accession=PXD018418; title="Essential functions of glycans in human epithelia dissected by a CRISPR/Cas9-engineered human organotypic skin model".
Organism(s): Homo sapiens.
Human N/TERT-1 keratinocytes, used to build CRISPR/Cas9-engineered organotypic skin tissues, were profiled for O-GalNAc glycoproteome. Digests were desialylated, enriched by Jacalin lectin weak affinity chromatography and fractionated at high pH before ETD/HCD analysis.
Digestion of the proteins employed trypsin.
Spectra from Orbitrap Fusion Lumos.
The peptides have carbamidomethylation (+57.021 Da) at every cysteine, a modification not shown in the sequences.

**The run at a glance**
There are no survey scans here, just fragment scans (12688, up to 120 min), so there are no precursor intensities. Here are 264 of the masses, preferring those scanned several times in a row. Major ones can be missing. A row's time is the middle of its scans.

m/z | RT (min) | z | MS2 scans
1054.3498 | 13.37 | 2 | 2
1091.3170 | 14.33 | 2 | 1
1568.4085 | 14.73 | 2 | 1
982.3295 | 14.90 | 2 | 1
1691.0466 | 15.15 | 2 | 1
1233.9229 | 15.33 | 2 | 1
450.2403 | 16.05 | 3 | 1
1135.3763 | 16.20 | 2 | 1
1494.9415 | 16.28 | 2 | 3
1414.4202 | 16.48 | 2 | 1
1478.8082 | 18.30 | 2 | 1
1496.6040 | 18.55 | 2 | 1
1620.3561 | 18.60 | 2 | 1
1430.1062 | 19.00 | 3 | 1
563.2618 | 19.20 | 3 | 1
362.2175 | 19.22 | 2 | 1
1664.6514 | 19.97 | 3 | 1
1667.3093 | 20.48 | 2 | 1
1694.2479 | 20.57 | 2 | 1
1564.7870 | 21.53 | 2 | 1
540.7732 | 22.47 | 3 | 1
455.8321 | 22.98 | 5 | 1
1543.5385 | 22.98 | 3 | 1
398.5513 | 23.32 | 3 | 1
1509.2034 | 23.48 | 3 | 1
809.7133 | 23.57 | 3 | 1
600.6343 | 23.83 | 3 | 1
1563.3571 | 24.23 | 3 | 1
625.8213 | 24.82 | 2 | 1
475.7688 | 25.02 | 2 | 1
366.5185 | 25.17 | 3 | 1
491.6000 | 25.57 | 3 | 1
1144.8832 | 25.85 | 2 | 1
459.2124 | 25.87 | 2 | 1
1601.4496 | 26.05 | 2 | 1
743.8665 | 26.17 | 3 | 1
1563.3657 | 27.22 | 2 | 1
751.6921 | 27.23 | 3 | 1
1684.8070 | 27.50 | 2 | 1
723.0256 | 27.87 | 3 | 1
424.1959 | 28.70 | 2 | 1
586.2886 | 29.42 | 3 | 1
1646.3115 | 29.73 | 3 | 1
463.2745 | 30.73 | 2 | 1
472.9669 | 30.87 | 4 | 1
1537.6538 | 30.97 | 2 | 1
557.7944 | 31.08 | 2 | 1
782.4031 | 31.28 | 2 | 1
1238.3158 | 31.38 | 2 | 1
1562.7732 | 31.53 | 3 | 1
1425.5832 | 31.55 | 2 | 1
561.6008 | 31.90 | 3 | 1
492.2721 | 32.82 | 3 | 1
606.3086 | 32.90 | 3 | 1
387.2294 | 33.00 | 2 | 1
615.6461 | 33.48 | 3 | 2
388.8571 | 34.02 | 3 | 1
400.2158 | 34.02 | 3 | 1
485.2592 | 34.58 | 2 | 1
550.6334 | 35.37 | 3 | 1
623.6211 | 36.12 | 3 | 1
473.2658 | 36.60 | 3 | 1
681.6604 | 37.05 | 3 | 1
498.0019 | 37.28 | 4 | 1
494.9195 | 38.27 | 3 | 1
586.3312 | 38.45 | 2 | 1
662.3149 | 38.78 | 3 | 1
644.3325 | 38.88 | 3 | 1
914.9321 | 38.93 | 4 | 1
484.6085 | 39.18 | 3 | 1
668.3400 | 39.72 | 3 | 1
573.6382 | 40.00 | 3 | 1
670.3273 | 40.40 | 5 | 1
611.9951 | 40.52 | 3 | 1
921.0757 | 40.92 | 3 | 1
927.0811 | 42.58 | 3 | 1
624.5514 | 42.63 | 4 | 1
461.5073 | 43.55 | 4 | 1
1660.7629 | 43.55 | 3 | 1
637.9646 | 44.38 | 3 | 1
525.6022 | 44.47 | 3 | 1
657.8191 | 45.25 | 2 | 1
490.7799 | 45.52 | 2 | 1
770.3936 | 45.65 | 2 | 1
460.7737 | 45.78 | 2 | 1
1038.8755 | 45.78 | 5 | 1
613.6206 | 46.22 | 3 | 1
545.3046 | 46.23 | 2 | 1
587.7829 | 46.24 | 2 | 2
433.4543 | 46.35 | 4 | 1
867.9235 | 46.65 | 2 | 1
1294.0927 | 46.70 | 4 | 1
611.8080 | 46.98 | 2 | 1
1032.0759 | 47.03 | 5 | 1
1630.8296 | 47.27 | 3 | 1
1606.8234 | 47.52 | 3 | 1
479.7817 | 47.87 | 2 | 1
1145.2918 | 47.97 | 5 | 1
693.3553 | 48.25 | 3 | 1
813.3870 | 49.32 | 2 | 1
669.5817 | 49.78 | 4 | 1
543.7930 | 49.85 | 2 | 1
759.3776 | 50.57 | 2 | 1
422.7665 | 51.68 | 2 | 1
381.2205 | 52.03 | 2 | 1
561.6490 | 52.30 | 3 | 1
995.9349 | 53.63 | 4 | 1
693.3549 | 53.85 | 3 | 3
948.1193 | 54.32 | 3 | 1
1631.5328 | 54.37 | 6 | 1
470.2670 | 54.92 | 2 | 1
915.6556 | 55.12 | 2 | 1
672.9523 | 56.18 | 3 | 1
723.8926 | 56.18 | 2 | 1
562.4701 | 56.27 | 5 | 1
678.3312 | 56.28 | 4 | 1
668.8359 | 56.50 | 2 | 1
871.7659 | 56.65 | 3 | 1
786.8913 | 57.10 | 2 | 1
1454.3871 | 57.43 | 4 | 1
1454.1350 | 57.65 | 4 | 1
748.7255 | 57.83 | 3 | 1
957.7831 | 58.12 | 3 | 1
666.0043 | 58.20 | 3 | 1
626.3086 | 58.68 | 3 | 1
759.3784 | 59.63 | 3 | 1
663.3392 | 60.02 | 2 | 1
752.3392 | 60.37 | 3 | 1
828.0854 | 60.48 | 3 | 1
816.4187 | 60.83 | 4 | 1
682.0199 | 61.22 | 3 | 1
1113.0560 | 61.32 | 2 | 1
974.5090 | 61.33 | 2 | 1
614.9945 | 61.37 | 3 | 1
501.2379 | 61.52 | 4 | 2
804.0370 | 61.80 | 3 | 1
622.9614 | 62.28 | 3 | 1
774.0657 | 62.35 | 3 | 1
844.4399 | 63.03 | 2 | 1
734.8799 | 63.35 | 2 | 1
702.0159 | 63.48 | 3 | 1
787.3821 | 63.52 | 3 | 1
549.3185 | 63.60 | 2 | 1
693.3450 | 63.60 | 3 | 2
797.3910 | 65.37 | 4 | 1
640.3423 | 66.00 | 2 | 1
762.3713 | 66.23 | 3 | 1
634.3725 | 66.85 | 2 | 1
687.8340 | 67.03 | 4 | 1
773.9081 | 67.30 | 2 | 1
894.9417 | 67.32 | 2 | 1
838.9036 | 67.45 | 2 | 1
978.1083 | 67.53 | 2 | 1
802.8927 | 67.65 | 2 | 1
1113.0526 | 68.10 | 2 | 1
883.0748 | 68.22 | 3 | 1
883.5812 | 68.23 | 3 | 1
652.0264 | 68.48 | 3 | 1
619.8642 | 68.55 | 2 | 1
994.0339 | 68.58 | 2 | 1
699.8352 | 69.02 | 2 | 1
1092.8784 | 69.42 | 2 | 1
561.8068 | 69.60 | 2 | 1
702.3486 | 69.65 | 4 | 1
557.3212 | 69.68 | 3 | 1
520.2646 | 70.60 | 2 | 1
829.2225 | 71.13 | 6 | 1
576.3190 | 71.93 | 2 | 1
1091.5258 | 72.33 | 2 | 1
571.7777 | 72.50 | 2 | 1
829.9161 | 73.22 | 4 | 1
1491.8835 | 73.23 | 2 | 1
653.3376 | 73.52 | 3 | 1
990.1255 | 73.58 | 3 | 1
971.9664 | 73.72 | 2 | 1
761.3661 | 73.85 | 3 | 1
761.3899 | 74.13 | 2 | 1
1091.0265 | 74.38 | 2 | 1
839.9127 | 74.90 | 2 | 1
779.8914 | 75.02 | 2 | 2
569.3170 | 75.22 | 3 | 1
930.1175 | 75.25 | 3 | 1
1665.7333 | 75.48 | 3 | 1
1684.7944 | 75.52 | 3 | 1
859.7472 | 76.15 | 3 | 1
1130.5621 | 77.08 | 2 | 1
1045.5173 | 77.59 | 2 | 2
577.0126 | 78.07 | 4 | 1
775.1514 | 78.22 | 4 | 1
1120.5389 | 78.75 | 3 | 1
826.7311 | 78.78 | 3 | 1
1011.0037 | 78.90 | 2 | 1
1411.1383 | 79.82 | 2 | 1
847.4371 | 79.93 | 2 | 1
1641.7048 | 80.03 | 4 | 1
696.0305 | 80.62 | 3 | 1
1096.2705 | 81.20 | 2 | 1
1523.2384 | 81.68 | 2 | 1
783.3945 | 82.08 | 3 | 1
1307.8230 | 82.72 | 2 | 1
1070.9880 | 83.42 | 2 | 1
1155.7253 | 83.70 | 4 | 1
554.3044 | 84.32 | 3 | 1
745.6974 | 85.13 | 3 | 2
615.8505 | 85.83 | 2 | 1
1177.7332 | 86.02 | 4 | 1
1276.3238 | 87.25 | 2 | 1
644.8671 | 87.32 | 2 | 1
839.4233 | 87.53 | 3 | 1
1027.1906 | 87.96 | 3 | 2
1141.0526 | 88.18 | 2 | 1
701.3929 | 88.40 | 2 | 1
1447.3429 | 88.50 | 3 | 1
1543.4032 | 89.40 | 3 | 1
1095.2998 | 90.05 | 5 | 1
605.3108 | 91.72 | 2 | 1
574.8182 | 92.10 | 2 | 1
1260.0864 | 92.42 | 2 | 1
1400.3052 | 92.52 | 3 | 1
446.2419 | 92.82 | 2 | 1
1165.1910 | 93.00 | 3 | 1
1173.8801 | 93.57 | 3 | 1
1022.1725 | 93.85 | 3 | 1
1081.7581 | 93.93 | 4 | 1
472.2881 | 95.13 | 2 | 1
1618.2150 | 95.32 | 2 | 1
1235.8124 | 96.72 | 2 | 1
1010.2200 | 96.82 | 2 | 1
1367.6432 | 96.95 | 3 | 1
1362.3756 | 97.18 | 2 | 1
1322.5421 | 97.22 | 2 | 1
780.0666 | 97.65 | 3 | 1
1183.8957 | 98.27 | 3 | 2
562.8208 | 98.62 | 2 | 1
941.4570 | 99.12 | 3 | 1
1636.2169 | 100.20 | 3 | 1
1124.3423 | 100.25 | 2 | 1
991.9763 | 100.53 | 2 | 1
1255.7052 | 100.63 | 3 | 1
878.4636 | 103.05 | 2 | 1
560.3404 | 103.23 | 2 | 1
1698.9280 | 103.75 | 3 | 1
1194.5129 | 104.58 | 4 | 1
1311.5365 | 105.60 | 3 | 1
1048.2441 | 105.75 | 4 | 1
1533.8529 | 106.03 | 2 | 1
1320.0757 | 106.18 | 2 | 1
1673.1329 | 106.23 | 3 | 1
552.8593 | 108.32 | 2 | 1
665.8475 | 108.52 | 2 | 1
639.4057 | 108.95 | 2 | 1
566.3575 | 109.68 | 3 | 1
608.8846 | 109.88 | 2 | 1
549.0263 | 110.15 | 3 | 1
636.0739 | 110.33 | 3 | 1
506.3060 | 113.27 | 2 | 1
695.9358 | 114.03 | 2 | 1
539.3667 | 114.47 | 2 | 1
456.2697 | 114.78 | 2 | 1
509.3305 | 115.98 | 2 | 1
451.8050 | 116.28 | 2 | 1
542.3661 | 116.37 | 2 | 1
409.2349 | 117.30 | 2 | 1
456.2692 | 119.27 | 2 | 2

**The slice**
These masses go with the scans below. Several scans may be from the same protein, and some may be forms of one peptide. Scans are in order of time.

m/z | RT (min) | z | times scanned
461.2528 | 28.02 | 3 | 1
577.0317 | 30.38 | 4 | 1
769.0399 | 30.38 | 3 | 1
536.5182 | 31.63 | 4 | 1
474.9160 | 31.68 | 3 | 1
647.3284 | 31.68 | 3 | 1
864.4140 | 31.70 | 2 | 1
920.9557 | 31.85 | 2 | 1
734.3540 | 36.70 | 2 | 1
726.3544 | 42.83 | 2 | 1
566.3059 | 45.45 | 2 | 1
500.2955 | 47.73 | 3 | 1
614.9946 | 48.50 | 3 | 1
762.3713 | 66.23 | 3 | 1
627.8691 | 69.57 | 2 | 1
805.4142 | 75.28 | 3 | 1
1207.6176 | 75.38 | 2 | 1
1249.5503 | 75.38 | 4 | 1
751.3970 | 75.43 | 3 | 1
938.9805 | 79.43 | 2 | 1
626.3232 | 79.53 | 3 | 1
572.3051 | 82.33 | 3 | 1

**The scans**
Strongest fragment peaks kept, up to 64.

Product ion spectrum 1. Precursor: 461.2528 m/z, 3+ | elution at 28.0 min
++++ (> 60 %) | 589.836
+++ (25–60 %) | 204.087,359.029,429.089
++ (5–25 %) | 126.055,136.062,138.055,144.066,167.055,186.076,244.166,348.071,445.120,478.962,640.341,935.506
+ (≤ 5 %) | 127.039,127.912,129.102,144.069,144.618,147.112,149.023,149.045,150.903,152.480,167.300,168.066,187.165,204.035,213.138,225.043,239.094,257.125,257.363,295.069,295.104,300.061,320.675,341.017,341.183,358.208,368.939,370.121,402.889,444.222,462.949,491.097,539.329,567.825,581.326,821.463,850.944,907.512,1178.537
Candidate peptides: {"RPAIT[Glycan:O-HexNAc1]PANNPK": "strong, 90%"}
Protein: Neuroligin-4, X-linked (NLGN4X, Q8N0W4) (or a close relative)
Peak identities:
| m/z | ion |
|---|---|
| 129.102 | y1-H2O |
| 138.055 | ox HexNAc fragment |
| 144.066 | ox HexNAc fragment |
| 147.112 | y1 |
| 168.066 | ox HexNAc-2H2O |
| 186.076 | ox HexNAc-H2O |
| 204.087 | ox HexNAc |
| 244.166 | y2 |
| 320.675 | y6++ |
| 341.183 | y3-NH3 |
| 358.208 | y3 |
| 539.329 | b5 |
| 589.836 | Y0++ |
| 640.341 | y6 |
| 821.463 | b8 |
| 907.512 | a9 |
| 935.506 | b9 |

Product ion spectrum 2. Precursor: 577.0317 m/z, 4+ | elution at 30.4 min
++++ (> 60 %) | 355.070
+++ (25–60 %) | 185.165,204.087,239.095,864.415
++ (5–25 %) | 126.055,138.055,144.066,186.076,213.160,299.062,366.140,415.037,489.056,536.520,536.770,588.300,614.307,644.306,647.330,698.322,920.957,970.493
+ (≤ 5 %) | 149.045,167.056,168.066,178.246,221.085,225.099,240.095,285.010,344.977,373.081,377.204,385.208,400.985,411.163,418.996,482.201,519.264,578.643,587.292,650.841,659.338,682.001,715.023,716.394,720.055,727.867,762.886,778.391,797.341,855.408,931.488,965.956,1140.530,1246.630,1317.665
Candidate peptides: {"VIGDTHASEVSQKPNTEK + O-linked sugar of composition HexNAc1Hex1 (+365.132 Da) (site open)": "strong, 90%"}
Protein: Transport and Golgi organization protein 1 homolog (MIA3, Q5JRA6)
Peak identities:
| m/z | ion |
|---|---|
| 138.055 | ox HexNAc fragment |
| 144.066 | ox HexNAc fragment |
| 168.066 | ox HexNAc-2H2O |
| 185.165 | a2 |
| 186.076 | ox HexNAc-H2O |
| 204.087 | ox HexNAc |
| 213.160 | b2 |
| 366.140 | ox HexHexNAc |
| 377.204 | y3 |
| 385.208 | b4 |
| 411.163 | int GDTH |
| 519.264 | y14+++ |
| 536.520 | Y1++++ |
| 536.770 | Y1++++ M+1 |
| 588.300 | y5 |
| 614.307 | y17+++ |
| 647.330 | Y0+++ |
| 659.338 | y12++ |
| 715.023 | Y1+++ |
| 716.394 | y6 |
| 727.867 | y13++ |
| 778.391 | y14++ |
| 855.408 | y16-H2O++ |
| 864.415 | y16++ |
| 920.957 | y17++ |
| 931.488 | y8 |
| 970.493 | Y0++ |
| 1246.630 | y11 |
| 1317.665 | y12 |

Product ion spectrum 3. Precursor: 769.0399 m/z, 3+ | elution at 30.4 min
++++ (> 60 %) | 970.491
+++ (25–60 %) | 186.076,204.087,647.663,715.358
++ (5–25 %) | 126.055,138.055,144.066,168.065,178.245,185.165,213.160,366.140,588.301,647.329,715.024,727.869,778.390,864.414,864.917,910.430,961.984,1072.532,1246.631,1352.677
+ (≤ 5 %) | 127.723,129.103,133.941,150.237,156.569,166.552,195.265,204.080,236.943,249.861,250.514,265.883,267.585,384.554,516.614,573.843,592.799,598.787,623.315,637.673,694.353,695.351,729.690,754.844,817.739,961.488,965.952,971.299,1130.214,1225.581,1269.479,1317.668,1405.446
Candidate peptides: {"VIGDTHASEVSQKPNTEK plus O-linked sugar of composition HexNAc1Hex1 (+365.132 Da), site not determined": "strong, 90%"}
Protein: Transport and Golgi organization protein 1 homolog (MIA3, Q5JRA6)
Peak identities:
| m/z | ion |
|---|---|
| 129.103 | y1-H2O |
| 138.055 | ox HexNAc fragment |
| 144.066 | ox HexNAc fragment |
| 168.065 | ox HexNAc-2H2O |
| 185.165 | a2 |
| 186.076 | ox HexNAc-H2O |
| 204.087 | ox HexNAc |
| 213.160 | b2 |
| 366.140 | ox HexHexNAc |
| 588.301 | y5 |
| 623.315 | b6 |
| 647.329 | Y0+++ |
| 647.663 | Y0+++ M+1 |
| 694.353 | b7 |
| 715.024 | Y1+++ |
| 715.358 | Y1+++ M+1 |
| 727.869 | y13++ |
| 778.390 | y14++ |
| 864.414 | y16++ |
| 864.917 | y16++ M+1 |
| 910.430 | b9 |
| 970.491 | Y0++ |
| 1246.631 | y11 |
| 1317.668 | y12 |
| 1352.677 | b13 |

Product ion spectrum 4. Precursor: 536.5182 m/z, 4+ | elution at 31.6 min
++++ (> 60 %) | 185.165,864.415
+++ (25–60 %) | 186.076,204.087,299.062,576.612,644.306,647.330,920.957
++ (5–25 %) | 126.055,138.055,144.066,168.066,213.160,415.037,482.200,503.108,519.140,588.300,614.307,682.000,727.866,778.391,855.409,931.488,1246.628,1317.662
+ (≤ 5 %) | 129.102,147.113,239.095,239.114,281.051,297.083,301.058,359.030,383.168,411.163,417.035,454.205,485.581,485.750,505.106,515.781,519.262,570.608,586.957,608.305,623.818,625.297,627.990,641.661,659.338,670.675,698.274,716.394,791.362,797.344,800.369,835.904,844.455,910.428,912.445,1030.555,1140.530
Candidate peptides: {"VIGDTHASEVSQKPNTEK with O-linked sugar of composition HexNAc1 (+203.079 Da); the site is not settled": "strong, 90%"}
Protein: Transport and Golgi organization protein 1 homolog (MIA3, Q5JRA6)
Peak identities:
| m/z | ion |
|---|---|
| 129.102 | y1-H2O |
| 138.055 | ox HexNAc fragment |
| 144.066 | ox HexNAc fragment |
| 147.113 | y1 |
| 168.066 | ox HexNAc-2H2O |
| 185.165 | a2 |
| 186.076 | ox HexNAc-H2O |
| 204.087 | ox HexNAc |
| 213.160 | b2 |
| 239.114 | int TH |
| 411.163 | int GDTH |
| 485.581 | y13+++ |
| 485.750 | Y0++++ |
| 515.781 | y9++ |
| 519.262 | y14+++ |
| 576.612 | y16+++ |
| 588.300 | y5 |
| 614.307 | y17+++ |
| 623.818 | y11++ |
| 647.330 | Y0+++ |
| 659.338 | y12++ |
| 716.394 | y6 |
| 727.866 | y13++ |
| 778.391 | y14++ |
| 835.904 | y15++ |
| 844.455 | y7 |
| 855.409 | y16-H2O++ |
| 864.415 | y16++ |
| 910.428 | b9 |
| 912.445 | y17-NH3++ |
| 920.957 | y17++ |
| 931.488 | y8 |
| 1030.555 | y9 |
| 1246.628 | y11 |
| 1317.662 | y12 |

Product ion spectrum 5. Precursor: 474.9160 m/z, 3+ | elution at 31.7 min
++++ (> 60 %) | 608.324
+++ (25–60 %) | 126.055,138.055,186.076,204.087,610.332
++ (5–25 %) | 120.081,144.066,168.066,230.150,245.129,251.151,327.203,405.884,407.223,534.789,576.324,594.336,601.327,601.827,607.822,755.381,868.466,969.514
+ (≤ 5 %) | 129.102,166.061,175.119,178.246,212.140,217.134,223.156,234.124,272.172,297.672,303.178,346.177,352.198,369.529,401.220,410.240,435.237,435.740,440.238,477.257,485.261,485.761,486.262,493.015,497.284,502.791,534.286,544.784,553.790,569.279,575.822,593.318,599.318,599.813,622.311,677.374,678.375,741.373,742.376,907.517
Candidate peptides: {"LHTLSVEHQR and O-linked sugar of composition HexNAc1 (+203.079 Da), position not fixed by the fragments": "strong, 90%"}
Protein: Transport and Golgi organization protein 1 homolog (MIA3, Q5JRA6)
Peak identities:
| m/z | ion |
|---|---|
| 138.055 | ox HexNAc fragment |
| 144.066 | ox HexNAc fragment |
| 168.066 | ox HexNAc-2H2O |
| 175.119 | y1 |
| 186.076 | ox HexNAc-H2O |
| 204.087 | ox HexNAc |
| 223.156 | a2 |
| 251.151 | b2 |
| 303.178 | y2 |
| 352.198 | b3 |
| 369.529 | y9+++ |
| 407.223 | Y0+++ |
| 440.238 | y3 |
| 485.261 | y8++ |
| 544.784 | y9-H2O++ |
| 553.790 | y9++ |
| 569.279 | y4 |
| 610.332 | Y0++ |
| 755.381 | y6 |
| 868.466 | y7 |
| 969.514 | y8 |

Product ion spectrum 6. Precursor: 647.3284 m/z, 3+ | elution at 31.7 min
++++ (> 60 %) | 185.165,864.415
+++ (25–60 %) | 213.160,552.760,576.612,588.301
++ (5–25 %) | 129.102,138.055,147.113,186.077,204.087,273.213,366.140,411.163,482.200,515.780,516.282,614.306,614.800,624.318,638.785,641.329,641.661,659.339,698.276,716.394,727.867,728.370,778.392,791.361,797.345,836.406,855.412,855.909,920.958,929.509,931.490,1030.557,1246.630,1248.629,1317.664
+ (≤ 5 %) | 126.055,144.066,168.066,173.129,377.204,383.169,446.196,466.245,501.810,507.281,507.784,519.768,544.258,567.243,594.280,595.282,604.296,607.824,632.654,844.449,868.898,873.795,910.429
Candidate peptides: {"VIGDTHASEVSQKPNTEK": "very strong, 99%"}
Protein: Transport and Golgi organization protein 1 homolog (MIA3, Q5JRA6)
Peak identities:
| m/z | ion |
|---|---|
| 129.102 | y1-H2O |
| 147.113 | y1 |
| 185.165 | a2 |
| 213.160 | b2 |
| 377.204 | y3 |
| 411.163 | int GDTH |
| 466.245 | y8++ |
| 515.780 | y9++ |
| 516.282 | y9++ M+1 |
| 576.612 | y16+++ |
| 588.301 | y5 |
| 614.306 | y17+++ |
| 641.329 | p-H2O+++ |
| 641.661 | p-H2O+++ M+1 |
| 659.339 | y12++ |
| 716.394 | y6 |
| 727.867 | y13++ |
| 778.392 | y14++ |
| 844.449 | y7 |
| 855.412 | y16-H2O++ |
| 855.909 | y16-NH3++ |
| 864.415 | y16++ |
| 910.429 | b9 |
| 920.958 | y17++ |
| 931.490 | y8 |
| 1030.557 | y9 |
| 1246.630 | y11 |
| 1317.664 | y12 |

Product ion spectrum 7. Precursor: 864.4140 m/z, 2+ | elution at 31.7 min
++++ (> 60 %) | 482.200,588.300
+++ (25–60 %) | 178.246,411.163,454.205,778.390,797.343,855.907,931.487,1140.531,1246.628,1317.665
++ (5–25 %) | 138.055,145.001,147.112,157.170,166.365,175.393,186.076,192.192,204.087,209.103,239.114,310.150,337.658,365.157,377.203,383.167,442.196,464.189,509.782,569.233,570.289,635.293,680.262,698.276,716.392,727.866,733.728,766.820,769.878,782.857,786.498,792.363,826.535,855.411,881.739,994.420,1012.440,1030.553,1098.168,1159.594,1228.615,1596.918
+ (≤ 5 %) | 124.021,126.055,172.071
Relative to scan 6, the neutral mass is about 212.15 Da lighter. Recurring here: that scan's y5, y6, y8, y9, y11, y12, y13++ and y14++. Moved by the same mass: scan 6's b9 to 698.276 (b7 here).
Candidate peptides: {"GDTHASEVSQKPNTEK": "very strong, 99%"}
Protein: Transport and Golgi organization protein 1 homolog (MIA3, Q5JRA6)
Peak identities:
| m/z | ion |
|---|---|
| 147.112 | y1 |
| 209.103 | int HA |
| 239.114 | int TH |
| 310.150 | int THA |
| 377.203 | y3 |
| 383.167 | a4 |
| 411.163 | b4 |
| 442.196 | int PNTE |
| 454.205 | a5 |
| 464.189 | b5-H2O |
| 482.200 | b5 |
| 569.233 | b6 |
| 570.289 | y5-H2O |
| 588.300 | y5 |
| 680.262 | b7-H2O |
| 698.276 | b7 |
| 716.392 | y6 |
| 727.866 | y13++ |
| 769.878 | y14-NH3++ |
| 778.390 | y14++ |
| 797.343 | b8 |
| 855.411 | p-H2O++ |
| 855.907 | p-NH3++ |
| 931.487 | y8 |
| 994.420 | b10-H2O |
| 1012.440 | b10 |
| 1030.553 | y9 |
| 1140.531 | b11 |
| 1159.594 | y10 |
| 1228.615 | y11-H2O |
| 1246.628 | y11 |
| 1317.665 | y12 |

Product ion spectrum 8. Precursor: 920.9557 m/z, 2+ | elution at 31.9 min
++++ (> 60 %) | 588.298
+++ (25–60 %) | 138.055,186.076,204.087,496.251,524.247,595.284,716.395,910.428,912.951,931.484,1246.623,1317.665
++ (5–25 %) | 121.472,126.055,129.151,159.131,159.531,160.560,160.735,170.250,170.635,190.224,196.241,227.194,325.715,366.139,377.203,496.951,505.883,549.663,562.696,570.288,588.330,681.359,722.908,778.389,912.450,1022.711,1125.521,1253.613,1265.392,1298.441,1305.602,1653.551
Relative to scan 6, this peptide measures about 99.07 Da lighter. The peaks in common include that scan's y3, y5, y6, y8, y11, y12 and y14++.
Candidate peptides: {"IGDTHASEVSQKPNTEK": "strong, 90%"}
Protein: Transport and Golgi organization protein 1 homolog (MIA3, Q5JRA6)
Peak identities:
| m/z | ion |
|---|---|
| 377.203 | y3 |
| 496.251 | a5 |
| 524.247 | b5 |
| 570.288 | y5-H2O |
| 588.298 | y5 |
| 595.284 | b6 |
| 716.395 | y6 |
| 778.389 | y14++ |
| 910.428 | b9 |
| 912.450 | p-NH3++ |
| 912.951 | p-NH3++ M+1 |
| 931.484 | y8 |
| 1125.521 | b11 |
| 1246.623 | y11 |
| 1253.613 | b12 |
| 1317.665 | y12 |

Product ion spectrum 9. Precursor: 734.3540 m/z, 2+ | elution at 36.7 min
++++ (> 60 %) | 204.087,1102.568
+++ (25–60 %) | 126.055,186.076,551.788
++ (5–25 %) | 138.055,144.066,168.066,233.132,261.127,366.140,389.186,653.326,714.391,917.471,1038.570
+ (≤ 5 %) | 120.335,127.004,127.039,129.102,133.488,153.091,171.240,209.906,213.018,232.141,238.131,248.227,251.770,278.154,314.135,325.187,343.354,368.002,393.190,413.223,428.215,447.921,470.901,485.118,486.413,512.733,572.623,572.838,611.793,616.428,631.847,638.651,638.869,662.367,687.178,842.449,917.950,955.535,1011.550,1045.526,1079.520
Candidate peptides: {"M[Oxidation]LQPS[Glycan:O-HexNAc1Hex1]QGLGR": "strong, 90%"}
Protein: Plexin-B1 (PLXNB1, O43157)
Peak identities:
| m/z | ion |
|---|---|
| 138.055 | ox HexNAc fragment |
| 144.066 | ox HexNAc fragment |
| 168.066 | ox HexNAc-2H2O |
| 186.076 | ox HexNAc-H2O |
| 204.087 | ox HexNAc |
| 232.141 | y2 |
| 233.132 | a2 |
| 261.127 | b2 |
| 325.187 | b3-CH4SO |
| 366.140 | ox HexHexNAc |
| 389.186 | b3 |
| 551.788 | Y0++ |
| 653.326 | Y1++ |
| 714.391 | y7 |
| 842.449 | y8 |
| 955.535 | y9 |
| 1102.568 | Y0 |

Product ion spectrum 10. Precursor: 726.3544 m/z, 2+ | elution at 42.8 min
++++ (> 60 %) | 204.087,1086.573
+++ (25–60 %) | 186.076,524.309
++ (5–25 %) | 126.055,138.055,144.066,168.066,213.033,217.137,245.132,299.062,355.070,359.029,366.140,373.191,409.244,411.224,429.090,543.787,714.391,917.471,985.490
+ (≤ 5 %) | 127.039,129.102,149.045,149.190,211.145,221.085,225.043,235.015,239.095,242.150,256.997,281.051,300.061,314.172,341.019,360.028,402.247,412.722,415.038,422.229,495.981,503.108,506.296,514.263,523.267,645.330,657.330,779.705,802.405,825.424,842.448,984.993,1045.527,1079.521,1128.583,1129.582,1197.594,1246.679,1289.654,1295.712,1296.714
Candidate peptides: no confident match

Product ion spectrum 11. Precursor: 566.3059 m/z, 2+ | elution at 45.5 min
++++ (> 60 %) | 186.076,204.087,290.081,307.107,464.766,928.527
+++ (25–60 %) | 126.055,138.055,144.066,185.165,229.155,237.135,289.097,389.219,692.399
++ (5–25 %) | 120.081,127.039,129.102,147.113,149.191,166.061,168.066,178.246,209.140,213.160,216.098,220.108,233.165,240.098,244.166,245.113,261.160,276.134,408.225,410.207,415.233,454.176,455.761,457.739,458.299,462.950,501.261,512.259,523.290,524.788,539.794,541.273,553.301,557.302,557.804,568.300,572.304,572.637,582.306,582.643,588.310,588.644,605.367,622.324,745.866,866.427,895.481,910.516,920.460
Candidate peptides: {"VHSFPTLK with O-linked sugar of composition HexNAc1 (+203.079 Da) (unlocalised)": "strong, 90%"}
Protein: Protein disulfide-isomerase (P4HB, P07237)
Peak identities:
| m/z | ion |
|---|---|
| 120.081 | imm F |
| 129.102 | y1-H2O |
| 138.055 | ox HexNAc fragment |
| 144.066 | ox HexNAc fragment |
| 147.113 | y1 |
| 168.066 | ox HexNAc-2H2O |
| 186.076 | ox HexNAc-H2O |
| 204.087 | ox HexNAc |
| 209.140 | a2 |
| 237.135 | b2 |
| 415.233 | y7++ |
| 458.299 | y4 |
| 464.766 | Y0++ |
| 605.367 | y5 |
| 692.399 | y6 |
| 928.527 | Y0 |

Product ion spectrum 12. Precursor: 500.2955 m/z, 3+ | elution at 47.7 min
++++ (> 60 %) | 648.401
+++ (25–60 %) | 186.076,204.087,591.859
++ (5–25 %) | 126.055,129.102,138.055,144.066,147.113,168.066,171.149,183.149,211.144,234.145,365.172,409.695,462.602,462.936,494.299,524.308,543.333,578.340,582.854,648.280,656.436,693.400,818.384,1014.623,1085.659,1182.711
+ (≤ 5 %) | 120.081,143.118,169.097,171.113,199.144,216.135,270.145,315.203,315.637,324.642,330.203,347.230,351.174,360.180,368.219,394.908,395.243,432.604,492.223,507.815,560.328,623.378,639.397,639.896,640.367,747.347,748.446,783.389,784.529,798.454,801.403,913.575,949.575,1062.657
Candidate peptides: {"LPATEKPVLLSK with O-linked sugar of composition HexNAc1 (+203.079 Da); the site is not settled": "strong, 90%"}
Protein: Hypoxia up-regulated protein 1 (HYOU1, Q9Y4L1)
Peak identities:
| m/z | ion |
|---|---|
| 129.102 | y1-H2O |
| 138.055 | ox HexNAc fragment |
| 144.066 | ox HexNAc fragment |
| 147.113 | y1 |
| 168.066 | ox HexNAc-2H2O |
| 169.097 | int PA |
| 183.149 | a2 |
| 186.076 | ox HexNAc-H2O |
| 204.087 | ox HexNAc |
| 211.144 | b2 |
| 216.135 | y2-H2O |
| 234.145 | y2 |
| 270.145 | int PAT |
| 330.203 | y3-NH3 |
| 347.230 | y3 |
| 394.908 | y11+++ |
| 395.243 | y11+++ M+1 |
| 432.604 | Y0+++ |
| 507.815 | y9++ |
| 543.333 | y10++ |
| 582.854 | y11-H2O++ |
| 591.859 | y11++ |
| 640.367 | b6 |
| 648.401 | Y0++ |
| 656.436 | y6 |
| 784.529 | y7 |
| 913.575 | y8 |
| 949.575 | b9 |
| 1014.623 | y9 |
| 1062.657 | b10 |
| 1085.659 | y10 |
| 1182.711 | y11 |

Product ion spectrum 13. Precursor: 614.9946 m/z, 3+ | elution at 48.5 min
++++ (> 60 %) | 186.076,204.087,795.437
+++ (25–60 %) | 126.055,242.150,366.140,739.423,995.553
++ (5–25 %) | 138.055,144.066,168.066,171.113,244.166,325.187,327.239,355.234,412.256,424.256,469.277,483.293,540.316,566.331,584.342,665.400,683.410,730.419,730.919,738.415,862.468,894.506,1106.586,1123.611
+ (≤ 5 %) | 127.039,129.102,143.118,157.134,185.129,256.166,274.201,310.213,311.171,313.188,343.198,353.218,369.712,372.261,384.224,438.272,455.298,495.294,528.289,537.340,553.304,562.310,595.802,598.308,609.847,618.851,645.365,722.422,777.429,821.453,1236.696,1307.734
Candidate peptides: {"VAALQTVGPTAGPAPK with O-linked sugar of composition HexNAc1Hex1 (+365.132 Da); the site is not settled": "strong, 90%"}
Protein: Uncharacterized protein KIAA2013 (KIAA2013, Q8IYS2)
Peak identities:
| m/z | ion |
|---|---|
| 129.102 | y1-H2O |
| 138.055 | ox HexNAc fragment |
| 143.118 | a2 |
| 144.066 | ox HexNAc fragment |
| 157.134 | int AL-CO |
| 168.066 | ox HexNAc-2H2O |
| 171.113 | b2 |
| 185.129 | int AL |
| 186.076 | ox HexNAc-H2O |
| 204.087 | ox HexNAc |
| 242.150 | b3 |
| 244.166 | y2 |
| 256.166 | int AAL |
| 313.188 | int ALQ |
| 325.187 | int LQT-H2O |
| 327.239 | a4 |
| 343.198 | int LQT |
| 355.234 | b4 |
| 366.140 | ox HexHexNAc |
| 369.712 | y8++ |
| 384.224 | int AALQ |
| 412.256 | y4 |
| 455.298 | a5 |
| 469.277 | y5 |
| 483.293 | b5 |
| 540.316 | y6 |
| 553.304 | y12-H2O++ |
| 562.310 | y12++ |
| 566.331 | b6-H2O |
| 584.342 | b6 |
| 609.847 | y13-H2O++ |
| 618.851 | y13++ |
| 645.365 | y14-H2O++ |
| 665.400 | b7-H2O |
| 683.410 | b7 |
| 722.422 | b8-H2O |
| 738.415 | y8 |
| 739.423 | Y0++ |
| 777.429 | y9-H2O |
| 795.437 | y9 |
| 894.506 | y10 |
| 995.553 | y11 |
| 1106.586 | y12-NH3 |
| 1123.611 | y12 |
| 1236.696 | y13 |
| 1307.734 | y14 |

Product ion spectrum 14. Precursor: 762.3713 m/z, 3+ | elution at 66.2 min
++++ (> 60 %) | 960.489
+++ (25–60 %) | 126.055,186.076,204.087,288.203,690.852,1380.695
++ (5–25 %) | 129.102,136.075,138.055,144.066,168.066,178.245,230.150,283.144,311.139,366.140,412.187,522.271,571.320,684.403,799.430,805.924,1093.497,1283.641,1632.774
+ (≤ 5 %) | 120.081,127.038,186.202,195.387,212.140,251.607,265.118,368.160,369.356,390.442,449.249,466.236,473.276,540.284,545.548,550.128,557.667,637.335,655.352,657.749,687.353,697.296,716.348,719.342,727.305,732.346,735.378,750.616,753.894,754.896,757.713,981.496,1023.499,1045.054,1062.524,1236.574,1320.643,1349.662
Candidate peptides: {"FYT[Glycan:O-HexNAc1Hex1]KPPQCVDIPADLR": "strong, 90%"}
Protein: Secreted frizzled-related protein 1 (SFRP1, Q8N474)
Peak identities:
| m/z | ion |
|---|---|
| 120.081 | imm F |
| 136.075 | imm Y |
| 138.055 | ox HexNAc fragment |
| 144.066 | ox HexNAc fragment |
| 168.066 | ox HexNAc-2H2O |
| 186.076 | ox HexNAc-H2O |
| 204.087 | ox HexNAc |
| 212.140 | int TK-H2O |
| 230.150 | int TK |
| 265.118 | int YT |
| 283.144 | a2 |
| 288.203 | y2 |
| 311.139 | b2 |
| 366.140 | ox HexHexNAc |
| 412.187 | b3 |
| 522.271 | b4-H2O |
| 540.284 | b4 |
| 571.320 | y5 |
| 637.335 | b5 |
| 684.403 | y6 |
| 690.852 | y12++ |
| 697.296 | int PPQCVD |
| 754.896 | y13++ |
| 799.430 | y7 |
| 960.489 | Y0++ |
| 1236.574 | b10 |
| 1283.641 | y11 |
| 1349.662 | b11 |
| 1380.695 | y12 |
| 1632.774 | b14 |

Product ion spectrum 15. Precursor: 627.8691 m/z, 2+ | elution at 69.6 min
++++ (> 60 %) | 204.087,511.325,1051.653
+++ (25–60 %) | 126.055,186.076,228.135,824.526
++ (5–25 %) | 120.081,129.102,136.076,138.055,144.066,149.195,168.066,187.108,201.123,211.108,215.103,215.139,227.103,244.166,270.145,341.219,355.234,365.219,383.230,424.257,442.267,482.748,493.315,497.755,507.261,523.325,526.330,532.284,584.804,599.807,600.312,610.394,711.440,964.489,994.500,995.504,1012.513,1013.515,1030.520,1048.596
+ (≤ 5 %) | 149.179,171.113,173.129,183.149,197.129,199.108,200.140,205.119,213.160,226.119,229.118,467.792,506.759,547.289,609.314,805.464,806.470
Candidate peptides: {"VQLT[Glycan:O-HexNAc1]VPPGIK": "strong, 90%"}
Protein: Transport and Golgi organization protein 1 homolog (MIA3, Q5JRA6)
Peak identities:
| m/z | ion |
|---|---|
| 129.102 | y1-H2O |
| 138.055 | ox HexNAc fragment |
| 144.066 | ox HexNAc fragment |
| 168.066 | ox HexNAc-2H2O |
| 171.113 | int GI |
| 173.129 | int TV-CO |
| 186.076 | ox HexNAc-H2O |
| 197.129 | int VP |
| 200.140 | a2 |
| 201.123 | int TV |
| 204.087 | ox HexNAc |
| 211.108 | b2-NH3 |
| 215.139 | int LT |
| 228.135 | b2 |
| 341.219 | b3 |
| 365.219 | int PPGI |
| 424.257 | b4-H2O |
| 442.267 | b4 |
| 467.792 | y9-H2O++ |
| 511.325 | y5 |
| 523.325 | b5-H2O |
| 526.330 | Y0++ |
| 610.394 | y6 |
| 711.440 | y7 |
| 824.526 | y8 |
| 1051.653 | Y0 |

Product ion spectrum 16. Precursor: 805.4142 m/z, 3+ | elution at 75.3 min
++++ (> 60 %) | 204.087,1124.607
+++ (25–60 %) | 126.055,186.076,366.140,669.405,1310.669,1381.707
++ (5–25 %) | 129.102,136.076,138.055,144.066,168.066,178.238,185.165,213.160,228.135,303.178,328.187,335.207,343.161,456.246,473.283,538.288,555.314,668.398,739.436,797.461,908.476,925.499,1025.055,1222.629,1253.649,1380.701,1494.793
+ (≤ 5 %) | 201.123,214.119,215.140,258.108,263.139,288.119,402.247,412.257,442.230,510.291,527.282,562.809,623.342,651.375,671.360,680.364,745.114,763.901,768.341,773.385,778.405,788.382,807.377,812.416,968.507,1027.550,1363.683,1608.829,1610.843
Candidate peptides: {"LVDLNLAGEPT[Glycan:O-HexNAc1Hex1]EGAPVAVQR": "strong, 90%"}
Protein: Frizzled-3 (FZD3, Q9NPG1)
Peak identities:
| m/z | ion |
|---|---|
| 138.055 | ox HexNAc fragment |
| 144.066 | ox HexNAc fragment |
| 168.066 | ox HexNAc-2H2O |
| 185.165 | a2 |
| 186.076 | ox HexNAc-H2O |
| 204.087 | ox HexNAc |
| 213.160 | b2 |
| 228.135 | int LN |
| 258.108 | int AGE |
| 288.119 | int TEG |
| 303.178 | y2 |
| 328.187 | b3 |
| 335.207 | y6++ |
| 343.161 | int DLN |
| 366.140 | ox HexHexNAc |
| 402.247 | y3 |
| 412.257 | int LNLA |
| 442.230 | int VDLN |
| 456.246 | int DLNL |
| 473.283 | y4 |
| 538.288 | b5-NH3 |
| 555.314 | b5 |
| 562.809 | y11++ |
| 651.375 | b6-NH3 |
| 668.398 | b6 |
| 669.405 | y6 |
| 739.436 | b7 |
| 797.461 | y8 |
| 908.476 | b9-NH3 |
| 925.499 | b9 |
| 968.507 | y19++ |
| 1025.055 | Y0++ |
| 1027.550 | y10 |
| 1124.607 | y11 |
| 1253.649 | y12 |
| 1310.669 | y13 |
| 1363.683 | b14-NH3 |
| 1380.701 | b14 |
| 1381.707 | y14 |
| 1494.793 | y15 |
| 1608.829 | y16 |

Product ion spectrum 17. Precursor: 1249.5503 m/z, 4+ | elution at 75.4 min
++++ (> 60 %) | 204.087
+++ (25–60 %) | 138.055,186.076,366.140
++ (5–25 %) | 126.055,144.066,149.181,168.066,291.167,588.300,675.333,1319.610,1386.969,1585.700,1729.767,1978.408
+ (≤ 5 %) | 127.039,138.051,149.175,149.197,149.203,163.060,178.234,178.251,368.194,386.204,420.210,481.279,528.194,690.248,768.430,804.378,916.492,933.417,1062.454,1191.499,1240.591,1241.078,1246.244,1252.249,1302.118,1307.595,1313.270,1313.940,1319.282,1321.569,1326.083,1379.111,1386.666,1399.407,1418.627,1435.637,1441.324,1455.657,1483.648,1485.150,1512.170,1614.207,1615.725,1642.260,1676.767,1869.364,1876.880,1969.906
Candidate peptides: {"LGNTISSLFGGGTTPDAKENGTDTVQEEEESPAEGSK carrying about 1241 Da of N-glycan of unsettled composition, taking the precursor as the M+1 isotope peak": "strong, 90%"}
Protein: Hypoxia up-regulated protein 1 (HYOU1, Q9Y4L1)
Peak identities:
| m/z | ion |
|---|---|
| 138.055 | ox HexNAc fragment |
| 144.066 | ox HexNAc fragment |
| 168.066 | ox HexNAc-2H2O |
| 186.076 | ox HexNAc-H2O |
| 204.087 | ox HexNAc |
| 291.167 | y3 |
| 366.140 | ox HexHexNAc |
| 368.194 | b4-H2O |
| 386.204 | b4 |
| 420.210 | y4 |
| 481.279 | b5-H2O |
| 528.194 | ox Hex2HexNAc |
| 588.300 | y6 |
| 675.333 | y7 |
| 768.430 | b8-H2O |
| 804.378 | y8 |
| 933.417 | y9 |
| 1062.454 | y10 |
| 1191.499 | y11 |
| 1319.282 | Y1+++ |
| 1319.610 | Y1+++ M+1 |
| 1386.969 | Y2+++ |
| 1418.627 | y13 |
| 1876.880 | Y0++ |
| 1978.408 | Y1++ |

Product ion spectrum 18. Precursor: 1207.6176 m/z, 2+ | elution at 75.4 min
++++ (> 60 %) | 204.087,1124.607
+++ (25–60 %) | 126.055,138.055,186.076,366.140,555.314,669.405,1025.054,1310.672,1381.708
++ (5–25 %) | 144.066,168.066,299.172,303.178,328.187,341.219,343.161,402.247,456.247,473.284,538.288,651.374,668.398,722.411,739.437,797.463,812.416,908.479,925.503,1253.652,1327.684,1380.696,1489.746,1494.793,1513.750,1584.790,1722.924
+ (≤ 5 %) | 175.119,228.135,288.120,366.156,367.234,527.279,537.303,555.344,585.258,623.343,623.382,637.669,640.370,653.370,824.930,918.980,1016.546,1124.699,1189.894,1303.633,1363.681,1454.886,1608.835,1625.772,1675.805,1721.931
Candidate peptides: {"LVDLNLAGEPT[Glycan:O-HexNAc1Hex1]EGAPVAVQR": "strong, 90%"}
Protein: Frizzled-3 (FZD3, Q9NPG1)
Peak identities:
| m/z | ion |
|---|---|
| 138.055 | ox HexNAc fragment |
| 144.066 | ox HexNAc fragment |
| 168.066 | ox HexNAc-2H2O |
| 175.119 | y1 |
| 186.076 | ox HexNAc-H2O |
| 204.087 | ox HexNAc |
| 228.135 | int LN |
| 288.120 | int TEG |
| 299.172 | int NLA |
| 303.178 | y2 |
| 328.187 | b3 |
| 341.219 | int LNL |
| 343.161 | int DLN |
| 366.140 | ox HexHexNAc |
| 367.234 | int PVAV |
| 402.247 | y3 |
| 456.247 | int DLNL |
| 473.284 | y4 |
| 537.303 | b5-H2O |
| 538.288 | b5-NH3 |
| 555.314 | b5 |
| 651.374 | b6-NH3 |
| 668.398 | b6 |
| 669.405 | y6 |
| 722.411 | b7-NH3 |
| 739.437 | b7 |
| 797.463 | y8 |
| 908.479 | b9-NH3 |
| 918.980 | y18++ |
| 925.503 | b9 |
| 1025.054 | Y0++ |
| 1124.607 | y11 |
| 1253.652 | y12 |
| 1310.672 | y13 |
| 1363.681 | b14-NH3 |
| 1380.696 | b14 |
| 1381.708 | y14 |
| 1494.793 | y15 |
| 1608.835 | y16 |
| 1721.931 | y17 |
| 1722.924 | y17 M+1 |

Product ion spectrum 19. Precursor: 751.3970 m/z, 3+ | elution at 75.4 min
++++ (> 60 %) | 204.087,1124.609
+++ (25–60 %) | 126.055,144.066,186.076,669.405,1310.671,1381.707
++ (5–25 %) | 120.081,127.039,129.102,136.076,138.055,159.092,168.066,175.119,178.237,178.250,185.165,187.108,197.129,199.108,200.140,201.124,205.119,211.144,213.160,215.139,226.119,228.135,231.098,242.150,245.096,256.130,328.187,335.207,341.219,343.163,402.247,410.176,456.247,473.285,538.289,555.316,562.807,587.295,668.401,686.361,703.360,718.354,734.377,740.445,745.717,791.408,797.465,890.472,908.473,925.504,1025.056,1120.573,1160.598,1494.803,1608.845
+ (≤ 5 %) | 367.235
Candidate peptides: {"LVDLNLAGEPT[Glycan:O-HexNAc1]EGAPVAVQR": "strong, 90%"}
Protein: Frizzled-3 (FZD3, Q9NPG1)
Peak identities:
| m/z | ion |
|---|---|
| 138.055 | ox HexNAc fragment |
| 144.066 | ox HexNAc fragment |
| 168.066 | ox HexNAc-2H2O |
| 175.119 | y1 |
| 185.165 | a2 |
| 186.076 | ox HexNAc-H2O |
| 197.129 | int PV |
| 199.108 | int PT |
| 200.140 | int LN-CO |
| 204.087 | ox HexNAc |
| 213.160 | b2 |
| 226.119 | int GAP |
| 228.135 | int LN |
| 231.098 | int TE |
| 242.150 | int LAG |
| 328.187 | b3 |
| 335.207 | y6++ |
| 341.219 | int LNL |
| 343.163 | int DLN |
| 367.235 | int PVAV |
| 402.247 | y3 |
| 456.247 | int DLNL |
| 473.285 | y4 |
| 538.289 | b5-NH3 |
| 555.316 | b5 |
| 562.807 | y11++ |
| 668.401 | b6 |
| 669.405 | y6 |
| 740.445 | y7 |
| 797.465 | y8 |
| 908.473 | b9-NH3 |
| 925.504 | b9 |
| 1025.056 | Y0++ |
| 1124.609 | y11 |
| 1310.671 | y13 |
| 1381.707 | y14 |
| 1494.803 | y15 |
| 1608.845 | y16 |

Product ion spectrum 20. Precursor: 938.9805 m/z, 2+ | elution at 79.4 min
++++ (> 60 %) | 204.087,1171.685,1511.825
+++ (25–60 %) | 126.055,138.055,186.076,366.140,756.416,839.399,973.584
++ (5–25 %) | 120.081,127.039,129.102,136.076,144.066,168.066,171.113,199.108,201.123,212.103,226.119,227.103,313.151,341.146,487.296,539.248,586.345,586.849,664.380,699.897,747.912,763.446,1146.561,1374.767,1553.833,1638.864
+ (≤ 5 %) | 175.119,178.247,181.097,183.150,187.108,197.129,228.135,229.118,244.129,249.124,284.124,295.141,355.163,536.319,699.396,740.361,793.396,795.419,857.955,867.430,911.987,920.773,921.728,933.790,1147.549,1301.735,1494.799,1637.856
Candidate peptides: {"GGPEPTPLVQTFLR + O-linked sugar of composition HexNAc1Hex1 (+365.132 Da) (site open)": "strong, 90%"}
Protein: Vitamin K-dependent gamma-carboxylase (GGCX, P38435)
Peak identities:
| m/z | ion |
|---|---|
| 120.081 | imm F |
| 138.055 | ox HexNAc fragment |
| 144.066 | ox HexNAc fragment |
| 168.066 | ox HexNAc-2H2O |
| 171.113 | int PT-CO |
| 175.119 | y1 |
| 181.097 | int PT-H2O |
| 186.076 | ox HexNAc-H2O |
| 199.108 | int PT |
| 204.087 | ox HexNAc |
| 212.103 | b3 |
| 227.103 | int PE |
| 228.135 | int VQ |
| 249.124 | int TF |
| 284.124 | int GPE |
| 313.151 | a4 |
| 341.146 | b4 |
| 366.140 | ox HexHexNAc |
| 487.296 | y8++ |
| 536.319 | y4 |
| 539.248 | b6 |
| 586.345 | y10++ |
| 586.849 | y10++ M+1 |
| 664.380 | y5 |
| 699.396 | y12++ |
| 699.897 | y12++ M+1 |
| 756.416 | Y0++ |
| 763.446 | y6 |
| 857.955 | Y1++ |
| 973.584 | y8 |
| 1171.685 | y10 |
| 1511.825 | Y0 |

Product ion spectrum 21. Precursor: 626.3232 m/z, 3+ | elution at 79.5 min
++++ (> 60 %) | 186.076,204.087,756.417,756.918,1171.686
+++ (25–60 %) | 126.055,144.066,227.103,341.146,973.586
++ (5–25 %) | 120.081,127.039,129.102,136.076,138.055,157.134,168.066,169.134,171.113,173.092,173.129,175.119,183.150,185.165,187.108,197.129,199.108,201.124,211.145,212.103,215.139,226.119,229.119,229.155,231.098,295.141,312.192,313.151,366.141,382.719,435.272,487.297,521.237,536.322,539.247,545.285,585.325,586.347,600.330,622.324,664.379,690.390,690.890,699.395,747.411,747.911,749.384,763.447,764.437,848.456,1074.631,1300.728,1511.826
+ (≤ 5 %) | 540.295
Candidate peptides: {"GGPEPTPLVQTFLR plus O-linked sugar of composition HexNAc1Hex1 (+365.132 Da), site not determined": "strong, 90%"}
Protein: Vitamin K-dependent gamma-carboxylase (GGCX, P38435)
Peak identities:
| m/z | ion |
|---|---|
| 120.081 | imm F |
| 138.055 | ox HexNAc fragment |
| 144.066 | ox HexNAc fragment |
| 168.066 | ox HexNAc-2H2O |
| 171.113 | int PT-CO |
| 175.119 | y1 |
| 183.150 | int PL-CO |
| 186.076 | ox HexNAc-H2O |
| 199.108 | int PT |
| 204.087 | ox HexNAc |
| 211.145 | int PL |
| 212.103 | b3 |
| 227.103 | int PE |
| 312.192 | int TPL |
| 313.151 | a4 |
| 341.146 | b4 |
| 366.141 | ox HexHexNAc |
| 435.272 | y3 |
| 487.297 | y8++ |
| 521.237 | b6-H2O |
| 536.322 | y4 |
| 539.247 | b6 |
| 586.347 | y10++ |
| 664.379 | y5 |
| 690.390 | y12-H2O++ |
| 690.890 | y12-H2O++ M+1 |
| 699.395 | y12++ |
| 749.384 | b8 |
| 756.417 | Y0++ |
| 756.918 | Y0++ M+1 |
| 763.447 | y6 |
| 848.456 | b9 |
| 973.586 | y8 |
| 1074.631 | y9 |
| 1171.686 | y10 |
| 1300.728 | y11 |
| 1511.826 | Y0 |

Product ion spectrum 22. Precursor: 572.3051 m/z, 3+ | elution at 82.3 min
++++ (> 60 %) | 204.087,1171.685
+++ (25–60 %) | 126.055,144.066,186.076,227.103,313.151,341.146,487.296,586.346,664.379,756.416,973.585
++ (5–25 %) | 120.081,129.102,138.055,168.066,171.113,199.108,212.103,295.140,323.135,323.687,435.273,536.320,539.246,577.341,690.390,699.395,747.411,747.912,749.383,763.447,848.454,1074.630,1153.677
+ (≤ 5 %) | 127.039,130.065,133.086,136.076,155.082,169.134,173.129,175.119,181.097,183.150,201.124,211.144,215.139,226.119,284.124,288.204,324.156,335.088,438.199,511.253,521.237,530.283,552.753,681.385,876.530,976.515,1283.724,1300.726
Candidate peptides: {"GGPEPTPLVQTFLR + O-linked sugar of composition HexNAc1 (+203.079 Da) (site open)": "strong, 90%"}
Protein: Vitamin K-dependent gamma-carboxylase (GGCX, P38435)
Peak identities:
| m/z | ion |
|---|---|
| 120.081 | imm F |
| 138.055 | ox HexNAc fragment |
| 144.066 | ox HexNAc fragment |
| 155.082 | int GP |
| 168.066 | ox HexNAc-2H2O |
| 171.113 | int PT-CO |
| 175.119 | y1 |
| 181.097 | int PT-H2O |
| 183.150 | int PL-CO |
| 186.076 | ox HexNAc-H2O |
| 199.108 | int PT |
| 204.087 | ox HexNAc |
| 211.144 | int PL |
| 212.103 | b3 |
| 227.103 | int PE |
| 284.124 | int GPE |
| 288.204 | y2 |
| 313.151 | a4 |
| 323.135 | b4-H2O |
| 323.687 | y5-H2O++ |
| 324.156 | int PEP |
| 341.146 | b4 |
| 435.273 | y3 |
| 438.199 | b5 |
| 487.296 | y8++ |
| 511.253 | a6 |
| 521.237 | b6-H2O |
| 536.320 | y4 |
| 539.246 | b6 |
| 577.341 | y10-H2O++ |
| 586.346 | y10++ |
| 664.379 | y5 |
| 690.390 | y12-H2O++ |
| 699.395 | y12++ |
| 749.383 | b8 |
| 756.416 | Y0++ |
| 763.447 | y6 |
| 848.454 | b9 |
| 876.530 | y7 |
| 973.585 | y8 |
| 976.515 | b10 |
| 1074.630 | y9 |
| 1153.677 | y10-H2O |
| 1171.685 | y10 |
| 1300.726 | y11 |

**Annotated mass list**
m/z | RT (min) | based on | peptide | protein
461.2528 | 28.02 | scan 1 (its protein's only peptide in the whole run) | RPAIT[Glycan:O-HexNAc1]PANNPK | NLGN4X (or a close relative) (rests on one peptide)
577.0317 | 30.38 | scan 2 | VIGDTHASEVSQKPNTEK with O-linked sugar of composition HexNAc1Hex1 (+365.132 Da) (unlocalised) | MIA3
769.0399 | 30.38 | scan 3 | VIGDTHASEVSQKPNTEK and O-linked sugar of composition HexNAc1Hex1 (+365.132 Da), position not fixed by the fragments | MIA3
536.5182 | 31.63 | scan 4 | VIGDTHASEVSQKPNTEK plus O-linked sugar of composition HexNAc1 (+203.079 Da), site not determined | MIA3
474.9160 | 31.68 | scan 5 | LHTLSVEHQR + O-linked sugar of composition HexNAc1 (+203.079 Da) (site open) | MIA3
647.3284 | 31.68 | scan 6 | VIGDTHASEVSQKPNTEK | MIA3
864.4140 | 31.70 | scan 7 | GDTHASEVSQKPNTEK | MIA3
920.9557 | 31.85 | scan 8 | IGDTHASEVSQKPNTEK | MIA3
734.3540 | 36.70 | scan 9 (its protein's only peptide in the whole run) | M[Oxidation]LQPS[Glycan:O-HexNAc1Hex1]QGLGR | PLXNB1 (rests on one peptide)
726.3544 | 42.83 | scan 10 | unknown | -
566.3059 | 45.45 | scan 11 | VHSFPTLK and O-linked sugar of composition HexNAc1 (+203.079 Da), position not fixed by the fragments | P4HB
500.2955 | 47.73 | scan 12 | LPATEKPVLLSK and O-linked sugar of composition HexNAc1 (+203.079 Da), position not fixed by the fragments | HYOU1
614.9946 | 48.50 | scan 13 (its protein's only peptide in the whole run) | VAALQTVGPTAGPAPK + O-linked sugar of composition HexNAc1Hex1 (+365.132 Da) (site open) | KIAA2013 (rests on one peptide)
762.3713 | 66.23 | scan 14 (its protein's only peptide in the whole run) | FYT[Glycan:O-HexNAc1Hex1]KPPQCVDIPADLR | SFRP1 (rests on one peptide)
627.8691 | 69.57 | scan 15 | VQLT[Glycan:O-HexNAc1]VPPGIK | MIA3
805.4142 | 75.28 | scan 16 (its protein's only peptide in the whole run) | LVDLNLAGEPT[Glycan:O-HexNAc1Hex1]EGAPVAVQR | FZD3 (rests on one peptide)
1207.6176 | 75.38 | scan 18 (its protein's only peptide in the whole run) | LVDLNLAGEPT[Glycan:O-HexNAc1Hex1]EGAPVAVQR | FZD3 (rests on one peptide)
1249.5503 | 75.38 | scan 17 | LGNTISSLFGGGTTPDAKENGTDTVQEEEESPAEGSK plus an N-glycan near 1241 Da; its composition is open, taking the precursor as the M+1 isotope peak | HYOU1
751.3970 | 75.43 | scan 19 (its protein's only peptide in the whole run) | LVDLNLAGEPT[Glycan:O-HexNAc1]EGAPVAVQR | FZD3 (rests on one peptide)
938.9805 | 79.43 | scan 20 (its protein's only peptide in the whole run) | GGPEPTPLVQTFLR, carrying O-linked sugar of composition HexNAc1Hex1 (+365.132 Da) at an undetermined site | GGCX (rests on one peptide)
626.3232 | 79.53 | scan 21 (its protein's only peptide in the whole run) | GGPEPTPLVQTFLR and O-linked sugar of composition HexNAc1Hex1 (+365.132 Da), position not fixed by the fragments | GGCX (rests on one peptide)
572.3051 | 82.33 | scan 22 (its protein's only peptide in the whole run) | GGPEPTPLVQTFLR and O-linked sugar of composition HexNAc1 (+203.079 Da), position not fixed by the fragments | GGCX (rests on one peptide)

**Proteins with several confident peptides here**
- Scans 2, 3, 4, 5, 6, 7, 8 and 15: 5 peptides of Transport and Golgi organization protein 1 homolog (MIA3, Q5JRA6). These scans cover residues 364-373, 606-615 and 1089-1106 of its 1907 residues.
- Scans 12 and 17: 2 peptides of Hypoxia up-regulated protein 1 (HYOU1, Q9Y4L1). These scans cover residues 577-613 and 878-889 of its 999 residues.